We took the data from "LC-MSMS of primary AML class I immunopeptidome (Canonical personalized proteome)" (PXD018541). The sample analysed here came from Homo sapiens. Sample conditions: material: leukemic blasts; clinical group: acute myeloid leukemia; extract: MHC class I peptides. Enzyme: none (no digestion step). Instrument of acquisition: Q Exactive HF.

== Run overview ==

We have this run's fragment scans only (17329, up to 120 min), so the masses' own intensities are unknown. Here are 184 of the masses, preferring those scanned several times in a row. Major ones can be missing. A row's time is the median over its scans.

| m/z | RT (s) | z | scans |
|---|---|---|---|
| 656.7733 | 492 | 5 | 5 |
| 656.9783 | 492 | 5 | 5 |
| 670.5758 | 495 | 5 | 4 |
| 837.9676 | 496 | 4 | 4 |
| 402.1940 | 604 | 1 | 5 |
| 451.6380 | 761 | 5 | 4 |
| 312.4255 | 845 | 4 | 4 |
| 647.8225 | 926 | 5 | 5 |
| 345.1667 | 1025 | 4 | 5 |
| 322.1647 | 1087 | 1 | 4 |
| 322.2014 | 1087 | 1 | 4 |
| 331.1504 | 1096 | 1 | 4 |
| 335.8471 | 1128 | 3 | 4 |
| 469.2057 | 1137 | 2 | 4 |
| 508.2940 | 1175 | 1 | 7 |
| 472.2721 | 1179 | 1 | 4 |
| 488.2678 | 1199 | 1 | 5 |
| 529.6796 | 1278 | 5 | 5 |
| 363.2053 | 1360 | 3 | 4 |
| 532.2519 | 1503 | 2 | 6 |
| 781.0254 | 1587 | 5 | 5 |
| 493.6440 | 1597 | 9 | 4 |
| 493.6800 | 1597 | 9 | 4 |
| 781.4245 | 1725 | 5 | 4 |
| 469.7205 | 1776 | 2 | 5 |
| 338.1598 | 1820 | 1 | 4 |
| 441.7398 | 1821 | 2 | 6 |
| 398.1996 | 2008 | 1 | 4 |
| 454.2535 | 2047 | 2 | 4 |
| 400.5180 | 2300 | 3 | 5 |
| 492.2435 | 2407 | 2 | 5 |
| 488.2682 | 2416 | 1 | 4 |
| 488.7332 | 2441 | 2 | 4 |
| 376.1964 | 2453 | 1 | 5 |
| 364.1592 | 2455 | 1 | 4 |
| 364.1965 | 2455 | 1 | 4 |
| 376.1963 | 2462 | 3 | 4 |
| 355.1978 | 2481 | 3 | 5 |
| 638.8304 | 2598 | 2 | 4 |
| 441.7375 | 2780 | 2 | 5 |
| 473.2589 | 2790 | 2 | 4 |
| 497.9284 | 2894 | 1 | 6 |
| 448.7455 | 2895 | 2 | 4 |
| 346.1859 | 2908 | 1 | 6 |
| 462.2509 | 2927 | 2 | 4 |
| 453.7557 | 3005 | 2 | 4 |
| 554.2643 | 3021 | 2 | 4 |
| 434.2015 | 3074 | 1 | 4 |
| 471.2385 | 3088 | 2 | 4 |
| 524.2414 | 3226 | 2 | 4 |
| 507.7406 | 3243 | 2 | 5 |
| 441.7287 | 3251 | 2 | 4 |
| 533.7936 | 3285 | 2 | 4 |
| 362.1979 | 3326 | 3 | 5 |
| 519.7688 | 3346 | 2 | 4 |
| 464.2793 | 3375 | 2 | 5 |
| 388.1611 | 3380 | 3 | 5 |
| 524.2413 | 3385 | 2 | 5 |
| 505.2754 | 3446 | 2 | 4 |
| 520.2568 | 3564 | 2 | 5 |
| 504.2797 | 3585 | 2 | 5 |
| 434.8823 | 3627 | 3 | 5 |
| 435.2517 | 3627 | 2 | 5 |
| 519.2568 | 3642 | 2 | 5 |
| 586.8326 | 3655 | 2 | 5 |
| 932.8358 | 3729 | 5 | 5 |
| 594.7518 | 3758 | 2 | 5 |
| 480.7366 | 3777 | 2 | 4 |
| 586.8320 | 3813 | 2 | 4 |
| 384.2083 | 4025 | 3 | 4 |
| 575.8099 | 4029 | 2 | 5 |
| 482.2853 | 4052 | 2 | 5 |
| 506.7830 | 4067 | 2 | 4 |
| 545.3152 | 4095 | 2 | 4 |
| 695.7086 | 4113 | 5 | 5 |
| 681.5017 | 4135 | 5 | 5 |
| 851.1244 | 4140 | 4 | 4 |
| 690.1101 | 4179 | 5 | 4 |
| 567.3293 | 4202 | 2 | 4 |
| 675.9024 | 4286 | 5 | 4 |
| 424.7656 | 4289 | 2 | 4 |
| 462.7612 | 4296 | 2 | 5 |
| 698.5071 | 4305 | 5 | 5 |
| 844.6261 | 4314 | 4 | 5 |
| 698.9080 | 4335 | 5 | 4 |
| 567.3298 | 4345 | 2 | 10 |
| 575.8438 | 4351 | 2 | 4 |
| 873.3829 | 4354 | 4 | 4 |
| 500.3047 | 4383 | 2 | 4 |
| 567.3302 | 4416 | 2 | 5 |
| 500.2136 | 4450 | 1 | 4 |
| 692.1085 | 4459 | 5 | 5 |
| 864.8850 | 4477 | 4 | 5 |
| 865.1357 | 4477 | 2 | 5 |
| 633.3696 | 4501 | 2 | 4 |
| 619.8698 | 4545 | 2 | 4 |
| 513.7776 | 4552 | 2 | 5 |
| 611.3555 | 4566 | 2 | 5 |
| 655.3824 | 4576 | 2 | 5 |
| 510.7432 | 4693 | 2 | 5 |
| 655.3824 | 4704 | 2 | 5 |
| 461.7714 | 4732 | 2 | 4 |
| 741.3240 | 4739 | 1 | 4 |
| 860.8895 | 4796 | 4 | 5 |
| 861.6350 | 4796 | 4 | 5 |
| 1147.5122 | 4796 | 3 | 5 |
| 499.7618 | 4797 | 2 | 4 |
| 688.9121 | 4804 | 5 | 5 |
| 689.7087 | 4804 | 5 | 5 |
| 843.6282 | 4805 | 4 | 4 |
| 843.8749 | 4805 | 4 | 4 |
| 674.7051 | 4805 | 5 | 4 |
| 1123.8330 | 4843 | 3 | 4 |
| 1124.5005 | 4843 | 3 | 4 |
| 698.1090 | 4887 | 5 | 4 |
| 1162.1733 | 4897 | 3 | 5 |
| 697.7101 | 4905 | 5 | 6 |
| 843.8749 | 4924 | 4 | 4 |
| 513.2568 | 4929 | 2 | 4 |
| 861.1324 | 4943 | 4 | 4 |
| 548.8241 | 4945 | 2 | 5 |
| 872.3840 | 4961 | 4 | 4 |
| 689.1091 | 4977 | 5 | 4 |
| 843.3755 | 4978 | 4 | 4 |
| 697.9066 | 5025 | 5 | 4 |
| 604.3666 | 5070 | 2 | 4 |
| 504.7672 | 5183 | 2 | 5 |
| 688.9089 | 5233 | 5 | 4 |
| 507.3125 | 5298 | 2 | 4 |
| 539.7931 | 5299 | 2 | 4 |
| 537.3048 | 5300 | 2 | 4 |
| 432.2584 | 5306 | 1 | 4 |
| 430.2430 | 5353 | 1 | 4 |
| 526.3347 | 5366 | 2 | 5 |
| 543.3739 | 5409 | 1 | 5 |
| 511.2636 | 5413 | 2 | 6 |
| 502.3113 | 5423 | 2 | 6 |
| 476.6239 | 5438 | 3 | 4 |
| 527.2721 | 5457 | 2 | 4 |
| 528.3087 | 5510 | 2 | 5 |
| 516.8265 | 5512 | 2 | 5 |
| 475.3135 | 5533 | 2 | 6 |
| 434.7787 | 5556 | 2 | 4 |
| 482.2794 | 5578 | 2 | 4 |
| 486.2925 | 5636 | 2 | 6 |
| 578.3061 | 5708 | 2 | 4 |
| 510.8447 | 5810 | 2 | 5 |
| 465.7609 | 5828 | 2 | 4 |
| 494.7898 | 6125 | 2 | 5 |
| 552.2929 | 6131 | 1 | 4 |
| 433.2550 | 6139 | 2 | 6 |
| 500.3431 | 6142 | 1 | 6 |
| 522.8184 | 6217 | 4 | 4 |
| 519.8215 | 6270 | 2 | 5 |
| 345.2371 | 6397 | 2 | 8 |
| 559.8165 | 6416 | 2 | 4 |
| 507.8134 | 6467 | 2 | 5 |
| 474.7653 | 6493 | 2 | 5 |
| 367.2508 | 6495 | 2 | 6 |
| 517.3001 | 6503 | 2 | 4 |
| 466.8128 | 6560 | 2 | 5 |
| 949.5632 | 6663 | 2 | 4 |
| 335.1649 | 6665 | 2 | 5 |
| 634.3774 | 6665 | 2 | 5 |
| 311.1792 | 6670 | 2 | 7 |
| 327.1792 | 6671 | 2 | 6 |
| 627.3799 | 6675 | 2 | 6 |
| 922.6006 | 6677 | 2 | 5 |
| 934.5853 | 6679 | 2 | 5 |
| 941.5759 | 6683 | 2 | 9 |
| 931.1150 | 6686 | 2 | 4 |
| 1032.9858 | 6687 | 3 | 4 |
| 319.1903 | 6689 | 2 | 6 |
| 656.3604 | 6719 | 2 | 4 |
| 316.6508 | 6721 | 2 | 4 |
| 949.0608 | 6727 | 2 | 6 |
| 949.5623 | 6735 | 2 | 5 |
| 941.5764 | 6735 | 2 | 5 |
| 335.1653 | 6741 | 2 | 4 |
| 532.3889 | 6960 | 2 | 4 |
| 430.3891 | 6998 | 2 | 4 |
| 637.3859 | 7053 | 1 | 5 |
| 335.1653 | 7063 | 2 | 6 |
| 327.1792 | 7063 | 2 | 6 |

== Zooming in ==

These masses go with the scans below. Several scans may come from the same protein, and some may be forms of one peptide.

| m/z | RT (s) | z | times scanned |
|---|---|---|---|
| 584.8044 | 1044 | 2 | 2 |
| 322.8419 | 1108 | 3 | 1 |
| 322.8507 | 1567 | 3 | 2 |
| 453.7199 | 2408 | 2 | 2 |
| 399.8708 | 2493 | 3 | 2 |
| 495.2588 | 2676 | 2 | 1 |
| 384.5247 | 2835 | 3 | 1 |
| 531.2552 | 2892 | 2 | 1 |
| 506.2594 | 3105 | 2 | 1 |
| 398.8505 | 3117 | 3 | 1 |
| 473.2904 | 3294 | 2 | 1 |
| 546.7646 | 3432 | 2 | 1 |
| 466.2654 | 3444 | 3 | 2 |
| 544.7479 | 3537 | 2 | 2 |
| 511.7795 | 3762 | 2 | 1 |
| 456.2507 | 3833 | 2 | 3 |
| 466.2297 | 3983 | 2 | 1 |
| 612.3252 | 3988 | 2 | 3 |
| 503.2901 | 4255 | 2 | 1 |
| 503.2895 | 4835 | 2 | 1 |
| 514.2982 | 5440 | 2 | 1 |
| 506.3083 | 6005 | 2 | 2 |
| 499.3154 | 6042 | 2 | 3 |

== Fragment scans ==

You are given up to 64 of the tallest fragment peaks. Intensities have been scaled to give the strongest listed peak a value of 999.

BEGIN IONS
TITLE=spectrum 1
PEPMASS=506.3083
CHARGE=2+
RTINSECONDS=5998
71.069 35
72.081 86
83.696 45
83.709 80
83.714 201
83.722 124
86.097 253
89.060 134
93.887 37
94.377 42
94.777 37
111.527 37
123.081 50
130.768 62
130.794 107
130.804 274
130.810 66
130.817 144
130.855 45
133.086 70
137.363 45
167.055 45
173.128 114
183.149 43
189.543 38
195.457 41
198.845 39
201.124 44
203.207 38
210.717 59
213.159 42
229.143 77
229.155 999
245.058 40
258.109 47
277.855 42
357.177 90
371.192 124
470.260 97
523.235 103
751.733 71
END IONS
Ions assigned: none made
Top hit: unknown

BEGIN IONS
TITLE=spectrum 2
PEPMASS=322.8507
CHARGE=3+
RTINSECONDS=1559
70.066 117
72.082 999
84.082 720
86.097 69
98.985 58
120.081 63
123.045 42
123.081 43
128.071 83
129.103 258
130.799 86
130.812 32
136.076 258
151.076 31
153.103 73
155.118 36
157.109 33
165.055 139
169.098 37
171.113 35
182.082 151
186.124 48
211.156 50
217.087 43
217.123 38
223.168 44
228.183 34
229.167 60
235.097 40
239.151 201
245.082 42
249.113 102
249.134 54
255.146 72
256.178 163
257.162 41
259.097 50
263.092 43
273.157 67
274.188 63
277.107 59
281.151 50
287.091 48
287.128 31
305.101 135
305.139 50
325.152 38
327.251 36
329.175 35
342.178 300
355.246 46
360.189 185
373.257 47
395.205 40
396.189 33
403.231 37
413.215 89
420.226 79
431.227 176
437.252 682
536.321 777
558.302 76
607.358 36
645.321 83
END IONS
Ions assigned:
- 182.082: y1 +Y
- 281.151: y2 +V
- 437.252: y3 +R
- 536.321: y4 +V
- 607.358: y5 +A
- 186.124: b2 +KG
- 273.157: b3 +S
- 360.189: b4 +S
- 431.227: b5 +A
- 420.226: y3-NH3
- 169.098: b2-NH3
- 255.146: b3-H2O
- 342.178: b4-H2O
- 413.215: b5-H2O
- 403.231: a5
- 171.113: int AV
- 228.183: int VR-CO
- 256.178: int VR
- 355.246: int VRV
- 72.082: V immonium
- 84.082: K-NH3 immonium
- 136.076: Y immonium
Top hit: KGSSAVRVY
ID confidence: secure
Close rivals: none found
From: Interferon regulatory factor 1 (IRF1, P10914)

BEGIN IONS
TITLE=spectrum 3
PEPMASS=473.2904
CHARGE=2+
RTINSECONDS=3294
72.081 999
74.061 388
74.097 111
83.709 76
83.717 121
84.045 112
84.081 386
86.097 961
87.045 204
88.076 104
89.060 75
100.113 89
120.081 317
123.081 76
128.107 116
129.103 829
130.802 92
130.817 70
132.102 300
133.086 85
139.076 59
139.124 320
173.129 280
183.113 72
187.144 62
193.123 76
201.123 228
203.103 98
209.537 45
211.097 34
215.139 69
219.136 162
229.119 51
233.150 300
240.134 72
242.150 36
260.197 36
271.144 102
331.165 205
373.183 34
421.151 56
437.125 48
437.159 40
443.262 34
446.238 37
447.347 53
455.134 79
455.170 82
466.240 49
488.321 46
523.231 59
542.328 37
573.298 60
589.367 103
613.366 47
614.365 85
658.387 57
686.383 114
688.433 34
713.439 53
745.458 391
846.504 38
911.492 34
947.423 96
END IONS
Ions assigned:
- 132.102: y1 +I
- 233.150: y2 +T
- 488.321: y4 +RV
- 589.367: y5 +T
- 688.433: y6 +V
- 745.458: y7 +G
- 846.504: y8 +T
- 201.123: b2 +VT
- 614.365: b6
- 713.439: b7 +V
- 215.139: y2-H2O
- 183.113: b2-H2O
- 240.134: b3-H2O
- 173.129: a2
- 72.081: V immonium
- 74.061: T immonium
- 86.097: L/I immonium
Top hit: VTGVTRVTI
ID confidence: secure
Close rivals: none found
From: Nascent polypeptide-associated complex subunit alpha (NACA, Q13765) (or a close relative)

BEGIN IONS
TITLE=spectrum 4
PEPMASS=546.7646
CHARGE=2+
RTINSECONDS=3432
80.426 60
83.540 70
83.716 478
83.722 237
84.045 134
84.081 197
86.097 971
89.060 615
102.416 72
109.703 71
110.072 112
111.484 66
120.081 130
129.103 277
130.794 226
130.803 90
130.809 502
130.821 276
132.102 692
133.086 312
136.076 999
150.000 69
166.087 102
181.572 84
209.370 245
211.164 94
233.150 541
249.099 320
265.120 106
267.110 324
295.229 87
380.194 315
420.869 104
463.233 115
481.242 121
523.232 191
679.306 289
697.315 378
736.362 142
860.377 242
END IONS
Ions assigned:
- 132.102: y1 +L
- 233.150: y2 +T
- 267.110: b2 +EH
- 380.194: b3 +I
- 481.242: b4 +T
- 697.315: b6 +SE
- 860.377: b7 +Y
- 249.099: b2-H2O
- 463.233: b4-H2O
- 679.306: b6-H2O
- 265.120: int YT
- 84.045: E-H2O immonium
- 86.097: L/I immonium
- 110.072: H immonium
- 136.076: Y immonium
Top hit: EHITSEYTL
ID confidence: secure
Close rivals: none found
From: Period circadian protein homolog 1 (PER1, O15534)

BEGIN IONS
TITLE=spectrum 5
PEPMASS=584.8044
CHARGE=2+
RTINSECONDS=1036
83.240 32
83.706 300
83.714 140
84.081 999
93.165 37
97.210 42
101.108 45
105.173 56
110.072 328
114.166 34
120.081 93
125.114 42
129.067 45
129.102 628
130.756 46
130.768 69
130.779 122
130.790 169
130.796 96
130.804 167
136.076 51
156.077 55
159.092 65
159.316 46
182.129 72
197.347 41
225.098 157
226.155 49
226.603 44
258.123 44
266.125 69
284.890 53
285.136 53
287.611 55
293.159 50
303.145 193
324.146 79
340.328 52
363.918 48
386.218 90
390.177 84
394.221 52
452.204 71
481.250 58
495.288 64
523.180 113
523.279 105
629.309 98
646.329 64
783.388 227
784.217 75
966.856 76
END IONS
Ions assigned:
- 303.145: y2 +HF
- 390.177: y3 +S
- 646.329: y5 +QK
- 783.388: y6 +H
- 386.218: b3 +KAW
- 523.279: b4 +H
- 285.136: y2-H2O
- 629.309: y5-NH3
- 182.129: b2-H2O
- 101.108: a1
- 394.221: int HQK
- 452.204: int WHQ
- 481.250: int HQKS
- 84.081: K-NH3 immonium
- 110.072: H immonium
- 120.081: F immonium
- 159.092: W immonium
Top hit: KAWHQKSHF
ID confidence: secure
Close rivals: none found
From: Pre-B-cell leukemia transcription factor-interacting protein 1 (PBXIP1, Q96AQ6)

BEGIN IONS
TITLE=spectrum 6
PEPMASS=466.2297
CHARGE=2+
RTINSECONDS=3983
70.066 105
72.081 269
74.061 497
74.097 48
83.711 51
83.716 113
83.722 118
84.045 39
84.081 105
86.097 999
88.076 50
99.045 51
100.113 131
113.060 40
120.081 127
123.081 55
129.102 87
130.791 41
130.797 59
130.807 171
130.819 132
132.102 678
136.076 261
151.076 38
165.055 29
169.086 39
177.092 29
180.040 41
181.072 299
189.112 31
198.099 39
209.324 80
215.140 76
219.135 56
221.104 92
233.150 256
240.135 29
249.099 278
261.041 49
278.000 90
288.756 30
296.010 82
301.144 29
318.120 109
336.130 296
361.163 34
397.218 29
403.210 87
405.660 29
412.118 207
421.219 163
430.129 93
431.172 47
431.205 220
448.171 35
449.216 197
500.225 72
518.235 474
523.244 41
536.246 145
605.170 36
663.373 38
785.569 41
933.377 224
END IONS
Ions assigned:
- 132.102: y1 +L
- 233.150: y2 +T
- 249.099: b2 +[Gln->pyro-Glu]-QH
- 336.130: b3 +S
- 449.216: b4 +I
- 536.246: b5 +S
- 215.140: y2-H2O
- 318.120: b3-H2O
- 431.205: b4-H2O
- 518.235: b5-H2O
- 84.045: a1
- 221.104: a2
- 421.219: a4
- 74.061: T immonium
- 86.097: L/I immonium
- 136.076: Y immonium
Top hit: [Gln->pyro-Glu]-QHSISYTL
ID confidence: secure
Close rivals: none found
From: E3 ubiquitin-protein ligase pellino homolog 1 (PELI1, Q96FA3) (or a close relative)

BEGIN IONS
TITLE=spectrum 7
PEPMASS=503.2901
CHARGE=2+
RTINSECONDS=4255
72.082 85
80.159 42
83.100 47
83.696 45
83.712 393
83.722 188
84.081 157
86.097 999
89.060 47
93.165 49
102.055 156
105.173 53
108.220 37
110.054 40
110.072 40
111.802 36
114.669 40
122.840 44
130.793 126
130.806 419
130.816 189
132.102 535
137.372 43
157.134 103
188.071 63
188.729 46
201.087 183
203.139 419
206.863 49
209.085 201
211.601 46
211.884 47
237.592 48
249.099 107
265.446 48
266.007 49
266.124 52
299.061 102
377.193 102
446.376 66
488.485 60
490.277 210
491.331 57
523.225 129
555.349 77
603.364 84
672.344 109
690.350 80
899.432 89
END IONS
Ions assigned:
- 132.102: y1 +L
- 203.139: y2 +A
- 249.099: b2 +[Gln->pyro-Glu]-QH
- 377.193: b3 +K
- 490.277: b4 +L
- 603.364: b5 +L
- 84.081: K-NH3 immonium
- 86.097: L/I immonium
- 102.055: E immonium
- 110.072: H immonium
Top hit: [Gln->pyro-Glu]-QHKLLAEAL
ID confidence: secure
Close rivals: none found
From: Gasdermin-D (GSDMD, P57764)

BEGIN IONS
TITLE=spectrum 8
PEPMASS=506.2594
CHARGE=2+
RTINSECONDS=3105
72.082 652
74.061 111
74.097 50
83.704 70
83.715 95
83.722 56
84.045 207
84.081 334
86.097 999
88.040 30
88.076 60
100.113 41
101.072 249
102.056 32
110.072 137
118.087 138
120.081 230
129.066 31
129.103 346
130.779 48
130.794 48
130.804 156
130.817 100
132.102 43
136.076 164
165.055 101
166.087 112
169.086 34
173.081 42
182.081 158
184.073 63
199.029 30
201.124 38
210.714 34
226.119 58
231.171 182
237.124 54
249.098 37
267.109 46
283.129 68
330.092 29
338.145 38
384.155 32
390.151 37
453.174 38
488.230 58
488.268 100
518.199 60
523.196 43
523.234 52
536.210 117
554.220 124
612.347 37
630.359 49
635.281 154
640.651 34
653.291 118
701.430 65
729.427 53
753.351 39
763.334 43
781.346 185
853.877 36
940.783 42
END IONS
Ions assigned:
- 118.087: y1 +V
- 231.171: y2 +L
- 267.109: b2 +EH
- 338.145: b3 +A
- 453.174: b4 +D
- 554.220: b5 +T
- 653.291: b6 +V
- 781.346: b7 +Q
- 249.098: b2-H2O
- 536.210: b5-H2O
- 635.281: b6-H2O
- 763.334: b7-H2O
- 102.056: a1
- 753.351: a7
- 201.124: int TV
- 72.082: V immonium
- 74.061: T immonium
- 84.045: E-H2O immonium
- 86.097: L/I immonium
- 88.040: D immonium
- 101.072: Q immonium
- 110.072: H immonium
Top hit: EHADTVQLV
ID confidence: secure
Close rivals: none found
From: Gamma-tubulin complex component 2 (TUBGCP2, Q9BSJ2)

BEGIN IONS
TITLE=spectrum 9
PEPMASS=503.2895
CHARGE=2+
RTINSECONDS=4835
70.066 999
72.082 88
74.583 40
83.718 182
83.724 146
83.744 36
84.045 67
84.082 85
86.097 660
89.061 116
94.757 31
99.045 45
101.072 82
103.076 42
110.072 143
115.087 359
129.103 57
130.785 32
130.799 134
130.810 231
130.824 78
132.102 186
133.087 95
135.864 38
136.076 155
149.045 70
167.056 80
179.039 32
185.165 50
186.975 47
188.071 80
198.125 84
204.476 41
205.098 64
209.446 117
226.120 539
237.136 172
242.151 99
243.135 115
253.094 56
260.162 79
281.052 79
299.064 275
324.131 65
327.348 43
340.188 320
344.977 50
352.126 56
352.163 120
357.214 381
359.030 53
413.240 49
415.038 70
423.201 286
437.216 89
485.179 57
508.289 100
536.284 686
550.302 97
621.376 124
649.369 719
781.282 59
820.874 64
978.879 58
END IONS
Ions assigned:
- 132.102: y1 +L
- 260.162: y2 +Q
- 357.214: y3 +P
- 237.136: b2 +VH
- 352.163: b3 +D
- 423.201: b4 +A
- 536.284: b5 +I
- 649.369: b6 +L
- 242.151: y2-H2O
- 243.135: y2-NH3
- 340.188: y3-NH3
- 508.289: a5
- 621.376: a6
- 198.125: int PQ-CO
- 226.120: int PQ
- 253.094: int HD
- 324.131: int HDA
- 413.240: int DAIL
- 437.216: int HDAI
- 70.066: P immonium
- 72.082: V immonium
- 84.045: Q-NH3 immonium
- 86.097: L/I immonium
- 101.072: Q immonium
- 110.072: H immonium
Top hit: VHDAILPQL
ID confidence: secure
Close rivals: none found
From: Nucleolar complex protein 4 homolog (NOC4L, Q9BVI4)

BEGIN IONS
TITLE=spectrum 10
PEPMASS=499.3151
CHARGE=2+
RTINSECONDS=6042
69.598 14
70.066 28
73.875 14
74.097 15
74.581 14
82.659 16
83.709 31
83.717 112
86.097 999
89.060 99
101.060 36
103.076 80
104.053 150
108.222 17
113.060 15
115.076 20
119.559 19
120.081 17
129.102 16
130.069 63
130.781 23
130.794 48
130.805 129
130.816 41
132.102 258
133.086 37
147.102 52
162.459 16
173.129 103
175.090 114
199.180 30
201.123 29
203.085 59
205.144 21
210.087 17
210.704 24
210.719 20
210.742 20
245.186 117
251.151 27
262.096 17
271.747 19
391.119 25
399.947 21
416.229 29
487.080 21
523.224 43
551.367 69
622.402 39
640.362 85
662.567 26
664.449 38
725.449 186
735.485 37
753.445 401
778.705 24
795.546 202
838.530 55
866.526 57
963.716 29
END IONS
Ions assigned:
- 132.102: y1 +L
- 245.186: y2 +L
- 795.546: y7
- 203.085: b2 +MA
- 640.362: b6
- 753.445: b7 +L
- 866.526: b8 +L
- 175.090: a2
- 725.449: a7
- 838.530: a8
- 551.367: int PRALL
- 664.449: int PRALLL
- 70.066: P immonium
- 86.097: L/I immonium
- 104.053: M immonium
Top hit: MAPRALLLL
ID confidence: favoured
Close rivals: none found
From: HLA class I histocompatibility antigen, C alpha chain (HLA-C, P10321), if the peptide is right

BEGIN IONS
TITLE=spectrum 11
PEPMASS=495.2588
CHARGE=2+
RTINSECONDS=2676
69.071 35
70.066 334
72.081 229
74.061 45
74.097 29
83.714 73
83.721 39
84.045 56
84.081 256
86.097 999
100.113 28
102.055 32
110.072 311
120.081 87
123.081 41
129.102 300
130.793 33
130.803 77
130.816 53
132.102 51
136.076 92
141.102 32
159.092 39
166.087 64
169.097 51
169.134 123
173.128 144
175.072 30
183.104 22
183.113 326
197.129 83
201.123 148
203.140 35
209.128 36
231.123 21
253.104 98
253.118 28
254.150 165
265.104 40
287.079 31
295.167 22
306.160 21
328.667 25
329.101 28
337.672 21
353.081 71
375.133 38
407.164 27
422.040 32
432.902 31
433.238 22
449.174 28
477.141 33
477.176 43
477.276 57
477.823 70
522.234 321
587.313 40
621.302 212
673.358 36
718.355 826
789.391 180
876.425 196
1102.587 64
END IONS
Ions assigned:
- 306.160: y2 +RM
- 522.234: y4 +SE
- 621.302: y5 +V
- 718.355: y6 +P
- 789.391: y7 +A
- 876.425: y8 +S
- 201.123: b2 +IS
- 253.104: y4-NH3 2+
- 183.113: b2-H2O
- 254.150: b3-H2O
- 173.128: a2
- 141.102: int AP-CO
- 169.097: int AP
- 169.134: int PV-CO
- 197.129: int PV
- 70.066: P immonium
- 72.081: V immonium
- 84.045: E-H2O immonium
- 86.097: L/I immonium
- 102.055: E immonium
Top hit: ISAPVSERM
ID confidence: secure
Close rivals: none found
From: Transmembrane protein 35B (TMEM35B, Q8NCS4)

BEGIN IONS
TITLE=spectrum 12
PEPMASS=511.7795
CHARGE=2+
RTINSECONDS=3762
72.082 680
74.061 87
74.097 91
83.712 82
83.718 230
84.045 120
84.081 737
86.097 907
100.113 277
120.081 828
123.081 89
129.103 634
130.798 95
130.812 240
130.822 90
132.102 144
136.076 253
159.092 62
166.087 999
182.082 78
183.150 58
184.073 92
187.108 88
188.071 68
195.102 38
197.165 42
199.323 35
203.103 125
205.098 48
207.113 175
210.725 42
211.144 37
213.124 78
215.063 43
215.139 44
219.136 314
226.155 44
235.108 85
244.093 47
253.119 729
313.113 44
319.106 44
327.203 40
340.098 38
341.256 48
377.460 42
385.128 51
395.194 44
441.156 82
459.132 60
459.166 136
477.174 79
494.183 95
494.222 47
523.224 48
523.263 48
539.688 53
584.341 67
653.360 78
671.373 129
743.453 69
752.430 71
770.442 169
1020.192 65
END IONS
Ions assigned:
- 166.087: y1 +F
- 253.119: y2 +S
- 341.256: b3 +KVL
- 584.341: b5 +NE
- 671.373: b6 +S
- 770.442: b7 +V
- 235.108: y2-H2O
- 211.144: b2-NH3
- 653.360: b6-H2O
- 752.430: b7-H2O
- 187.108: int SV
- 244.093: int NE
- 327.203: int VLN
- 72.082: V immonium
- 84.045: E-H2O immonium
- 84.081: K-NH3 immonium
- 86.097: L/I immonium
- 120.081: F immonium
Top hit: KVLNESVSF
ID confidence: secure
Close rivals: none found
From: 2'-5'-oligoadenylate synthase 2 (OAS2, P29728)

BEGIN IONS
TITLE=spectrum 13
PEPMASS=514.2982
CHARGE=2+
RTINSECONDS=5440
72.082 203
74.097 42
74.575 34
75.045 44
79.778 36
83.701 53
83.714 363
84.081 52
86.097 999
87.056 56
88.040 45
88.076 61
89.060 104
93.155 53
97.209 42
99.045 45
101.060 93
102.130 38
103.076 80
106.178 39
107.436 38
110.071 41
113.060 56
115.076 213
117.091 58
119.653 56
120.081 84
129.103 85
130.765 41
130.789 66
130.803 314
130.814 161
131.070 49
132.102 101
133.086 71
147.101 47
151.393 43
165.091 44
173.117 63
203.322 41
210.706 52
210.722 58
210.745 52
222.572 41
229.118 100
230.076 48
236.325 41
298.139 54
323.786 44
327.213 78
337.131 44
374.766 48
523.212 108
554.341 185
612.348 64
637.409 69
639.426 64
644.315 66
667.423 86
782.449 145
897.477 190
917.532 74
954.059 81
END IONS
Ions assigned:
- 132.102: y1 +L
- 327.213: b3 +GLR
- 554.341: b5 +QV
- 667.423: b6 +L
- 782.449: b7 +D
- 229.118: y2-NH3
- 639.426: a6
- 72.082: V immonium
- 86.097: L/I immonium
- 87.056: N immonium
- 88.040: D immonium
Top hit: GLRQVLDNL
ID confidence: secure
Close rivals: none found
From: Keratin, type I cytoskeletal 9 (KRT9, P35527) (or a close relative), a common contaminant

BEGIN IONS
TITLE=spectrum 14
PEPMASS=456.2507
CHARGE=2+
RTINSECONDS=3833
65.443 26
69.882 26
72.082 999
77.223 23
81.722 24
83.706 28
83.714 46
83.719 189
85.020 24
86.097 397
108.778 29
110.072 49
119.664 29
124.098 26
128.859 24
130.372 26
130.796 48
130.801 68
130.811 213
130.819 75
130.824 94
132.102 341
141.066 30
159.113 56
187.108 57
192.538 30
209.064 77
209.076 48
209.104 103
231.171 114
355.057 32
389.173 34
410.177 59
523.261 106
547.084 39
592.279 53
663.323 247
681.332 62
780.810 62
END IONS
Ions assigned:
- 132.102: y1 +L
- 231.171: y2 +V
- 209.104: b2 +AH
- 410.177: b4 +SN
- 523.261: b5 +L
- 681.332: b7 +AS
- 663.323: b7-H2O
- 159.113: int SV-CO
- 187.108: int SV
- 72.082: V immonium
- 86.097: L/I immonium
- 110.072: H immonium
Top hit: AHSNLASVL
ID confidence: secure
Close rivals: none found
From: UDP-N-acetylglucosamine--peptide N-acetylglucosaminyltransferase 110 kDa subunit (OGT, O15294)

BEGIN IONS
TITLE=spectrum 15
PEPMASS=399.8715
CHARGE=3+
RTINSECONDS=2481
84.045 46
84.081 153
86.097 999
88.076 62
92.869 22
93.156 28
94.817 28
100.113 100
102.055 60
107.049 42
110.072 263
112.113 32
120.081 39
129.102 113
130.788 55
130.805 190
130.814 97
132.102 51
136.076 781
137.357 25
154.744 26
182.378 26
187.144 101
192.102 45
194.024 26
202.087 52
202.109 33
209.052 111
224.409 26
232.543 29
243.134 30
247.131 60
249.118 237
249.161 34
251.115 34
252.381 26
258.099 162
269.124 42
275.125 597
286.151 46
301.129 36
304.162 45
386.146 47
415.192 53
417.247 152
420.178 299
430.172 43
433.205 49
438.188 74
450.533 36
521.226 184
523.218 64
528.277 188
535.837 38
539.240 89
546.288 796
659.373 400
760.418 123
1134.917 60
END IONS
Ions assigned:
- 132.102: y1 +L
- 417.247: y3 +RE
- 546.288: y4 +E
- 659.373: y5 +I
- 760.418: y6 +T
- 275.125: b2 +HH
- 438.188: b3 +Y
- 539.240: b4 +T
- 243.134: y2-H2O
- 528.277: y4-H2O
- 420.178: b3-H2O
- 521.226: b4-H2O
- 247.131: a2
- 286.151: int ER
- 301.129: int HY
- 415.192: int ERE
- 84.045: E-H2O immonium
- 86.097: L/I immonium
- 102.055: E immonium
- 110.072: H immonium
- 136.076: Y immonium
Top hit: HHYTIEREL
ID confidence: secure
Close rivals: none found
From: Tyrosine-protein kinase SYK (SYK, P43405)

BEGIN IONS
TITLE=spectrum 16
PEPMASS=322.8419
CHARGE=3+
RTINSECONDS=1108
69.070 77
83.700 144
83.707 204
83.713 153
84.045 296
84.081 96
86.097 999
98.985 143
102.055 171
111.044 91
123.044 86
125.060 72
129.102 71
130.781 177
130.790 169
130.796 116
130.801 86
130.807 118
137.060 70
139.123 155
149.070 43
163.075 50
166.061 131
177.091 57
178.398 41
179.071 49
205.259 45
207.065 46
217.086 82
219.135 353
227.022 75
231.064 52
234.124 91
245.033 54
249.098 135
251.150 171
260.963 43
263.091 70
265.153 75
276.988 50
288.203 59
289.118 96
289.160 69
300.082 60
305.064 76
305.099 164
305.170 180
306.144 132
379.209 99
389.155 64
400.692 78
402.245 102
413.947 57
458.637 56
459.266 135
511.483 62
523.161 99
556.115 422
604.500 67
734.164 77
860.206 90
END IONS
Ions assigned:
- 288.203: y2 +RL
- 402.245: y3 +N
- 459.266: y4 +G
- 251.150: b2 +IH
- 379.209: b3 +Q
- 84.045: E-H2O immonium
- 86.097: L/I immonium
- 102.055: E immonium
Top hit: IHQEGNRL
ID confidence: secure
Close rivals: none found
From: AH receptor-interacting protein (AIP, O00170)

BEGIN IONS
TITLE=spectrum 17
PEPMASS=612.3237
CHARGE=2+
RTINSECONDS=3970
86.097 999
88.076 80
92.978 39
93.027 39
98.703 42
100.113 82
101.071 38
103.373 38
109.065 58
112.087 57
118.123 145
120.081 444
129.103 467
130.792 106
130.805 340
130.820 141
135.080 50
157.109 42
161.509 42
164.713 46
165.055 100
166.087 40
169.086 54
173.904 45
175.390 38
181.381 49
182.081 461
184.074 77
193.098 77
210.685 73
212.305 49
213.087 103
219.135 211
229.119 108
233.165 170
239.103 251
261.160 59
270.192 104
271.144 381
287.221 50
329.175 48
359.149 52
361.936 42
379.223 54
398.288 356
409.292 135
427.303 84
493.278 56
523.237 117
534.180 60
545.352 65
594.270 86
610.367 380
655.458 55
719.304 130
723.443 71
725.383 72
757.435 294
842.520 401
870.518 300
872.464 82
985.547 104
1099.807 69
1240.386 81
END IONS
Ions assigned:
- 182.081: y1 +Y
- 239.103: y2 +G
- 270.192: b2 +RL
- 398.288: b3 +K
- 610.367: b5 +PD
- 757.435: b6 +F
- 379.223: b6 2+
- 870.518: b7 +I
- 985.547: b8 +D
- 493.278: b8 2+
- 842.520: a7
- 213.087: int PD
- 229.119: int ID
- 233.165: int FI-CO
- 261.160: int FI
- 86.097: L/I immonium
- 112.087: R-NH3 immonium
- 120.081: F immonium
Top hit: RLKPDFIDGY
ID confidence: secure
Close rivals: none found
From: UDP-N-acetylglucosamine--peptide N-acetylglucosaminyltransferase 110 kDa subunit (OGT, O15294)

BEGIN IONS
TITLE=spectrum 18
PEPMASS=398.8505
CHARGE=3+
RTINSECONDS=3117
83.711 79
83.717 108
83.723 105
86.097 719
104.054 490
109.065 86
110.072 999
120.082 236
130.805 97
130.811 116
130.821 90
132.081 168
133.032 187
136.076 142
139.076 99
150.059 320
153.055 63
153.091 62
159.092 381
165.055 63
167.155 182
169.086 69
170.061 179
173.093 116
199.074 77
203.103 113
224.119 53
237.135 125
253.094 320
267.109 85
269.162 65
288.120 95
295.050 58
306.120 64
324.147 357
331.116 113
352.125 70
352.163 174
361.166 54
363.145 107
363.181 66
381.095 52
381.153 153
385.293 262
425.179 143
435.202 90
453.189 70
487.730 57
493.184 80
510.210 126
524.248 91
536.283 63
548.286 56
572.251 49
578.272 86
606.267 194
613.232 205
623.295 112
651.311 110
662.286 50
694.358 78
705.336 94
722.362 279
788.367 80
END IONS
Ions assigned:
- 150.059: y1 +M
- 572.251: y5
- 324.147: b2 +WH
- 453.189: b3 +E
- 510.210: b4 +G
- 623.295: b5 +I
- 722.362: b6 +V
- 487.730: b8 2+ +HD
- 237.135: int VH
- 253.094: int HD
- 267.109: int HE
- 352.163: int VHD
- 86.097: L/I immonium
- 104.054: M immonium
- 110.072: H immonium
- 159.092: W immonium
Top hit: WHEGIVHDAM
ID confidence: secure
Close rivals: none found
From: E3 ubiquitin-protein ligase MYCBP2 (MYCBP2, O75592)

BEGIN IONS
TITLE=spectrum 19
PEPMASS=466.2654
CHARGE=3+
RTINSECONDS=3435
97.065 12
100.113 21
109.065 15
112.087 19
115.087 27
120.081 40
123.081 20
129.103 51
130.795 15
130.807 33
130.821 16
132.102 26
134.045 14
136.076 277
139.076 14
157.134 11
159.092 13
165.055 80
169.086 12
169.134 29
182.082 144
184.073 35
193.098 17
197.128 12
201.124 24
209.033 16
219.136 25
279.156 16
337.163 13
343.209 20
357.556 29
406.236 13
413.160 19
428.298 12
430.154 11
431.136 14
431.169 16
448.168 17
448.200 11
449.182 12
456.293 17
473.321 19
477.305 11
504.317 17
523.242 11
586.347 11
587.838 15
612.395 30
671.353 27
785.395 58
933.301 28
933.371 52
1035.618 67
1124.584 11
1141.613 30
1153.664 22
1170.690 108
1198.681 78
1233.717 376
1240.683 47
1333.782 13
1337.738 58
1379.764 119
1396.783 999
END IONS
Ions assigned:
- 182.082: y1 +Y
- 671.353: y5
- 785.395: y6 +N
- 1141.613: y9 +SLR
- 1240.683: y10 +V
- 343.209: b3 +RVS
- 456.293: b4 +L
- 612.395: b5 +R
- 1124.584: y9-NH3
- 1035.618: b9-NH3
- 1198.681: b10-NH3
- 428.298: a4
- 1396.783: p
- 112.087: R-NH3 immonium
- 136.076: Y immonium
Top hit: RVSLRNLRGYY
ID confidence: secure
Close rivals: none found
From: HLA class I histocompatibility antigen, C alpha chain (HLA-C, P10321)

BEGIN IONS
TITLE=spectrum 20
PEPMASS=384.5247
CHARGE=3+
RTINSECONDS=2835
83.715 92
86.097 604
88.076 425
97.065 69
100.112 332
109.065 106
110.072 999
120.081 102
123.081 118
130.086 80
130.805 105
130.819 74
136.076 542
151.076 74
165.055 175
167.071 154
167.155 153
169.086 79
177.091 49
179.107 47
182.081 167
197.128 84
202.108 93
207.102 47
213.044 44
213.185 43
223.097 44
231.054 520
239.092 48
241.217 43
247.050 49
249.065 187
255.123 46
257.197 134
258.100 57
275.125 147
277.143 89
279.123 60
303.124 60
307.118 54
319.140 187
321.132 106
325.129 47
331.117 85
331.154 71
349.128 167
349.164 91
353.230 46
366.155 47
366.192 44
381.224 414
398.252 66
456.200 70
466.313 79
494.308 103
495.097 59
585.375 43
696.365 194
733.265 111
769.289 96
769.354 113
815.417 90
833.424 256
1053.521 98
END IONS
Ions assigned:
- 182.081: y1 +Y
- 319.140: y2 +H
- 456.200: y3 +H
- 381.224: b3 +[Gln->pyro-Glu]-QLR
- 494.308: b4 +I
- 696.365: b6 +SD
- 833.424: b7 +H
- 815.417: b7-H2O
- 197.128: a2
- 353.230: a3
- 466.313: a4
- 275.125: int HH
- 86.097: L/I immonium
- 110.072: H immonium
- 136.076: Y immonium
Top hit: [Gln->pyro-Glu]-QLRISDHHY
ID confidence: secure
Close rivals: none found
From: Interleukin-1 beta (IL1B, P01584)

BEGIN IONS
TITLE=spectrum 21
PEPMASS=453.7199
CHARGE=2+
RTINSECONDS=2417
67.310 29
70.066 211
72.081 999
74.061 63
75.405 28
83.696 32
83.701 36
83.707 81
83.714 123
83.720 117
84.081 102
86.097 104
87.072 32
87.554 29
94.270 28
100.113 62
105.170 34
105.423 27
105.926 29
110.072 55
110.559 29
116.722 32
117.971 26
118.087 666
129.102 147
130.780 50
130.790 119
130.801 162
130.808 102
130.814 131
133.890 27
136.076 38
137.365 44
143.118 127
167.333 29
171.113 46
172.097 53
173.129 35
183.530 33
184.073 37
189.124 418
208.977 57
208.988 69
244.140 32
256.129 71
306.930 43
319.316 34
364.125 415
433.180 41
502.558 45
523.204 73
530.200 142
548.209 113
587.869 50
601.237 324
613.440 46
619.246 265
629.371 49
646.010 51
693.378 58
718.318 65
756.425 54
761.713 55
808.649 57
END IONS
Ions assigned:
- 118.087: y1 +V
- 189.124: y2 +A
- 364.125: b3 +[Gln->pyro-Glu]-QHD
- 548.209: b5 +PS
- 619.246: b6 +A
- 718.318: b7 +V
- 171.113: y2-H2O
- 530.200: b5-H2O
- 601.237: b6-H2O
- 256.129: int PSA
- 70.066: P immonium
- 72.081: V immonium
- 110.072: H immonium
Top hit: [Gln->pyro-Glu]-QHDPSAVAV
ID confidence: secure
Close rivals: none found
From: Nuclear pore complex protein Nup160 (NUP160, Q12769)

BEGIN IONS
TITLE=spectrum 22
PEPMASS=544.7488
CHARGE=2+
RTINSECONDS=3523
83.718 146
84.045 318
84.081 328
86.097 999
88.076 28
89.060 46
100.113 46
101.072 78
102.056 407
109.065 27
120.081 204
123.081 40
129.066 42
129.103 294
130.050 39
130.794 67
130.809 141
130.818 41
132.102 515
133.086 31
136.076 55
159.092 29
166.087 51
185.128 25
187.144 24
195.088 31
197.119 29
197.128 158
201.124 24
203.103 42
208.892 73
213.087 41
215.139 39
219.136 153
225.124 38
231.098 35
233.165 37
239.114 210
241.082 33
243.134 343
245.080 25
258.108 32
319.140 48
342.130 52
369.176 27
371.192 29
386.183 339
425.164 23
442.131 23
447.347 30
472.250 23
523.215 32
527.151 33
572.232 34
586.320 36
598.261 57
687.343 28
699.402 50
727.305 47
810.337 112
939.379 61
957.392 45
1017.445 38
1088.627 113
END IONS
Ions assigned:
- 132.102: y1 +I
- 239.114: b2 +TH
- 386.183: b3 +F
- 598.261: b5 +PD
- 727.305: b6 +E
- 957.392: b8 +TE
- 243.134: y2-H2O
- 810.337: b7-H2O
- 939.379: b8-H2O
- 203.103: int ET-CO
- 213.087: int PD
- 231.098: int ET
- 342.130: int PDE
- 84.045: E-H2O immonium
- 86.097: L/I immonium
- 102.056: E immonium
- 120.081: F immonium
Top hit: THFPDETEI
ID confidence: secure
Close rivals: none found
From: DNA topoisomerase 2-alpha (TOP2A, P11388)

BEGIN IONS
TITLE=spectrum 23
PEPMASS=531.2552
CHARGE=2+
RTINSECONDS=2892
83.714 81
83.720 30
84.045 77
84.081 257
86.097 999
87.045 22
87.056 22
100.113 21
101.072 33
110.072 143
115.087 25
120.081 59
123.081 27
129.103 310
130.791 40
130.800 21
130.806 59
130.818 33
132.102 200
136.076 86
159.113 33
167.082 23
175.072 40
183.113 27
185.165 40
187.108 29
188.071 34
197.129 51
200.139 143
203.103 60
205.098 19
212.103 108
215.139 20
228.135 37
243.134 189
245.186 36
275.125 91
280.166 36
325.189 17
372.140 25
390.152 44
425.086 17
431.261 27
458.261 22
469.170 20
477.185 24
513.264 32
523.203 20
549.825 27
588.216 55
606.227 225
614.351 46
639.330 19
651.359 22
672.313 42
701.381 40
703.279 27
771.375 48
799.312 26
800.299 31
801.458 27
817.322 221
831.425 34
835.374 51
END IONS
Ions assigned:
- 132.102: y1 +L
- 245.186: y2 +L
- 275.125: b2 +HH
- 390.152: b3 +D
- 477.185: b4 +S
- 606.227: b5 +E
- 703.279: b6 +P
- 817.322: b7 +N
- 372.140: b3-H2O
- 588.216: b5-H2O
- 799.312: b7-H2O
- 800.299: b7-NH3
- 200.139: int NL-CO
- 212.103: int PN
- 228.135: int NL
- 325.189: int PNL
- 469.170: int HDSE
- 84.045: E-H2O immonium
- 86.097: L/I immonium
- 87.056: N immonium
- 110.072: H immonium
Top hit: HHDSEPNLL
ID confidence: secure
Close rivals: none found
From: AP-2 complex subunit alpha-2 (AP2A2, O94973)

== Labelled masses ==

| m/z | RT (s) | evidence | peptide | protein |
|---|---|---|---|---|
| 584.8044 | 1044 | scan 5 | KAWHQKSHF | PBXIP1 |
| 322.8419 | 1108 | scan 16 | IHQEGNRL | AIP |
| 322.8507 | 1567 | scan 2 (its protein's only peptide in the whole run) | KGSSAVRVY | IRF1 (rests on one peptide) |
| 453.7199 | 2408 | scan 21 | [Gln->pyro-Glu]-QHDPSAVAV | NUP160 |
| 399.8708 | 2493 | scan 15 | HHYTIEREL | SYK |
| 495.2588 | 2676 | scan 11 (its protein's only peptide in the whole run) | ISAPVSERM | TMEM35B (rests on one peptide) |
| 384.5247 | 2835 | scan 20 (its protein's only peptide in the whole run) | [Gln->pyro-Glu]-QLRISDHHY | IL1B (rests on one peptide) |
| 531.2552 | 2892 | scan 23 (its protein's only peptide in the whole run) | HHDSEPNLL | AP2A2 (rests on one peptide) |
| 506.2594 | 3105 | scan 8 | EHADTVQLV | TUBGCP2 |
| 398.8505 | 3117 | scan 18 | WHEGIVHDAM | MYCBP2 |
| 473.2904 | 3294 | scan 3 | VTGVTRVTI | NACA (or a close relative) |
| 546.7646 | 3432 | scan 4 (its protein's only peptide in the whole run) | EHITSEYTL | PER1 (rests on one peptide) |
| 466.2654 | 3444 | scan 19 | RVSLRNLRGYY | HLA-C |
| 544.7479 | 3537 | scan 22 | THFPDETEI | TOP2A |
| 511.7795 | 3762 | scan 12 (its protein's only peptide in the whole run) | KVLNESVSF | OAS2 (rests on one peptide) |
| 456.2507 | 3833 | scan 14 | AHSNLASVL | OGT |
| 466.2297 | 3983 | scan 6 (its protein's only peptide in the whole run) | [Gln->pyro-Glu]-QHSISYTL | PELI1 (or a close relative) (rests on one peptide) |
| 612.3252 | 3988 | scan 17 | RLKPDFIDGY | OGT |
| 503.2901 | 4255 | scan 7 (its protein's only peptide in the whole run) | [Gln->pyro-Glu]-QHKLLAEAL | GSDMD (rests on one peptide) |
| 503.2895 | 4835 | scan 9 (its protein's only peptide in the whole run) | VHDAILPQL | NOC4L (rests on one peptide) |
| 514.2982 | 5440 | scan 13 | GLRQVLDNL | KRT9 (or a close relative), a contaminant |
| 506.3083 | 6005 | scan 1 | not assigned | - |
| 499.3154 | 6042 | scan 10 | MAPRALLLL (uncertain) | HLA-C, if the peptide is right |

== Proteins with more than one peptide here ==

- Scans 14 and 17: 2 peptides of UDP-N-acetylglucosamine--peptide N-acetylglucosaminyltransferase 110 kDa subunit (OGT, O15294). These scans cover residues 117-126 and 363-371 of its 1046 residues.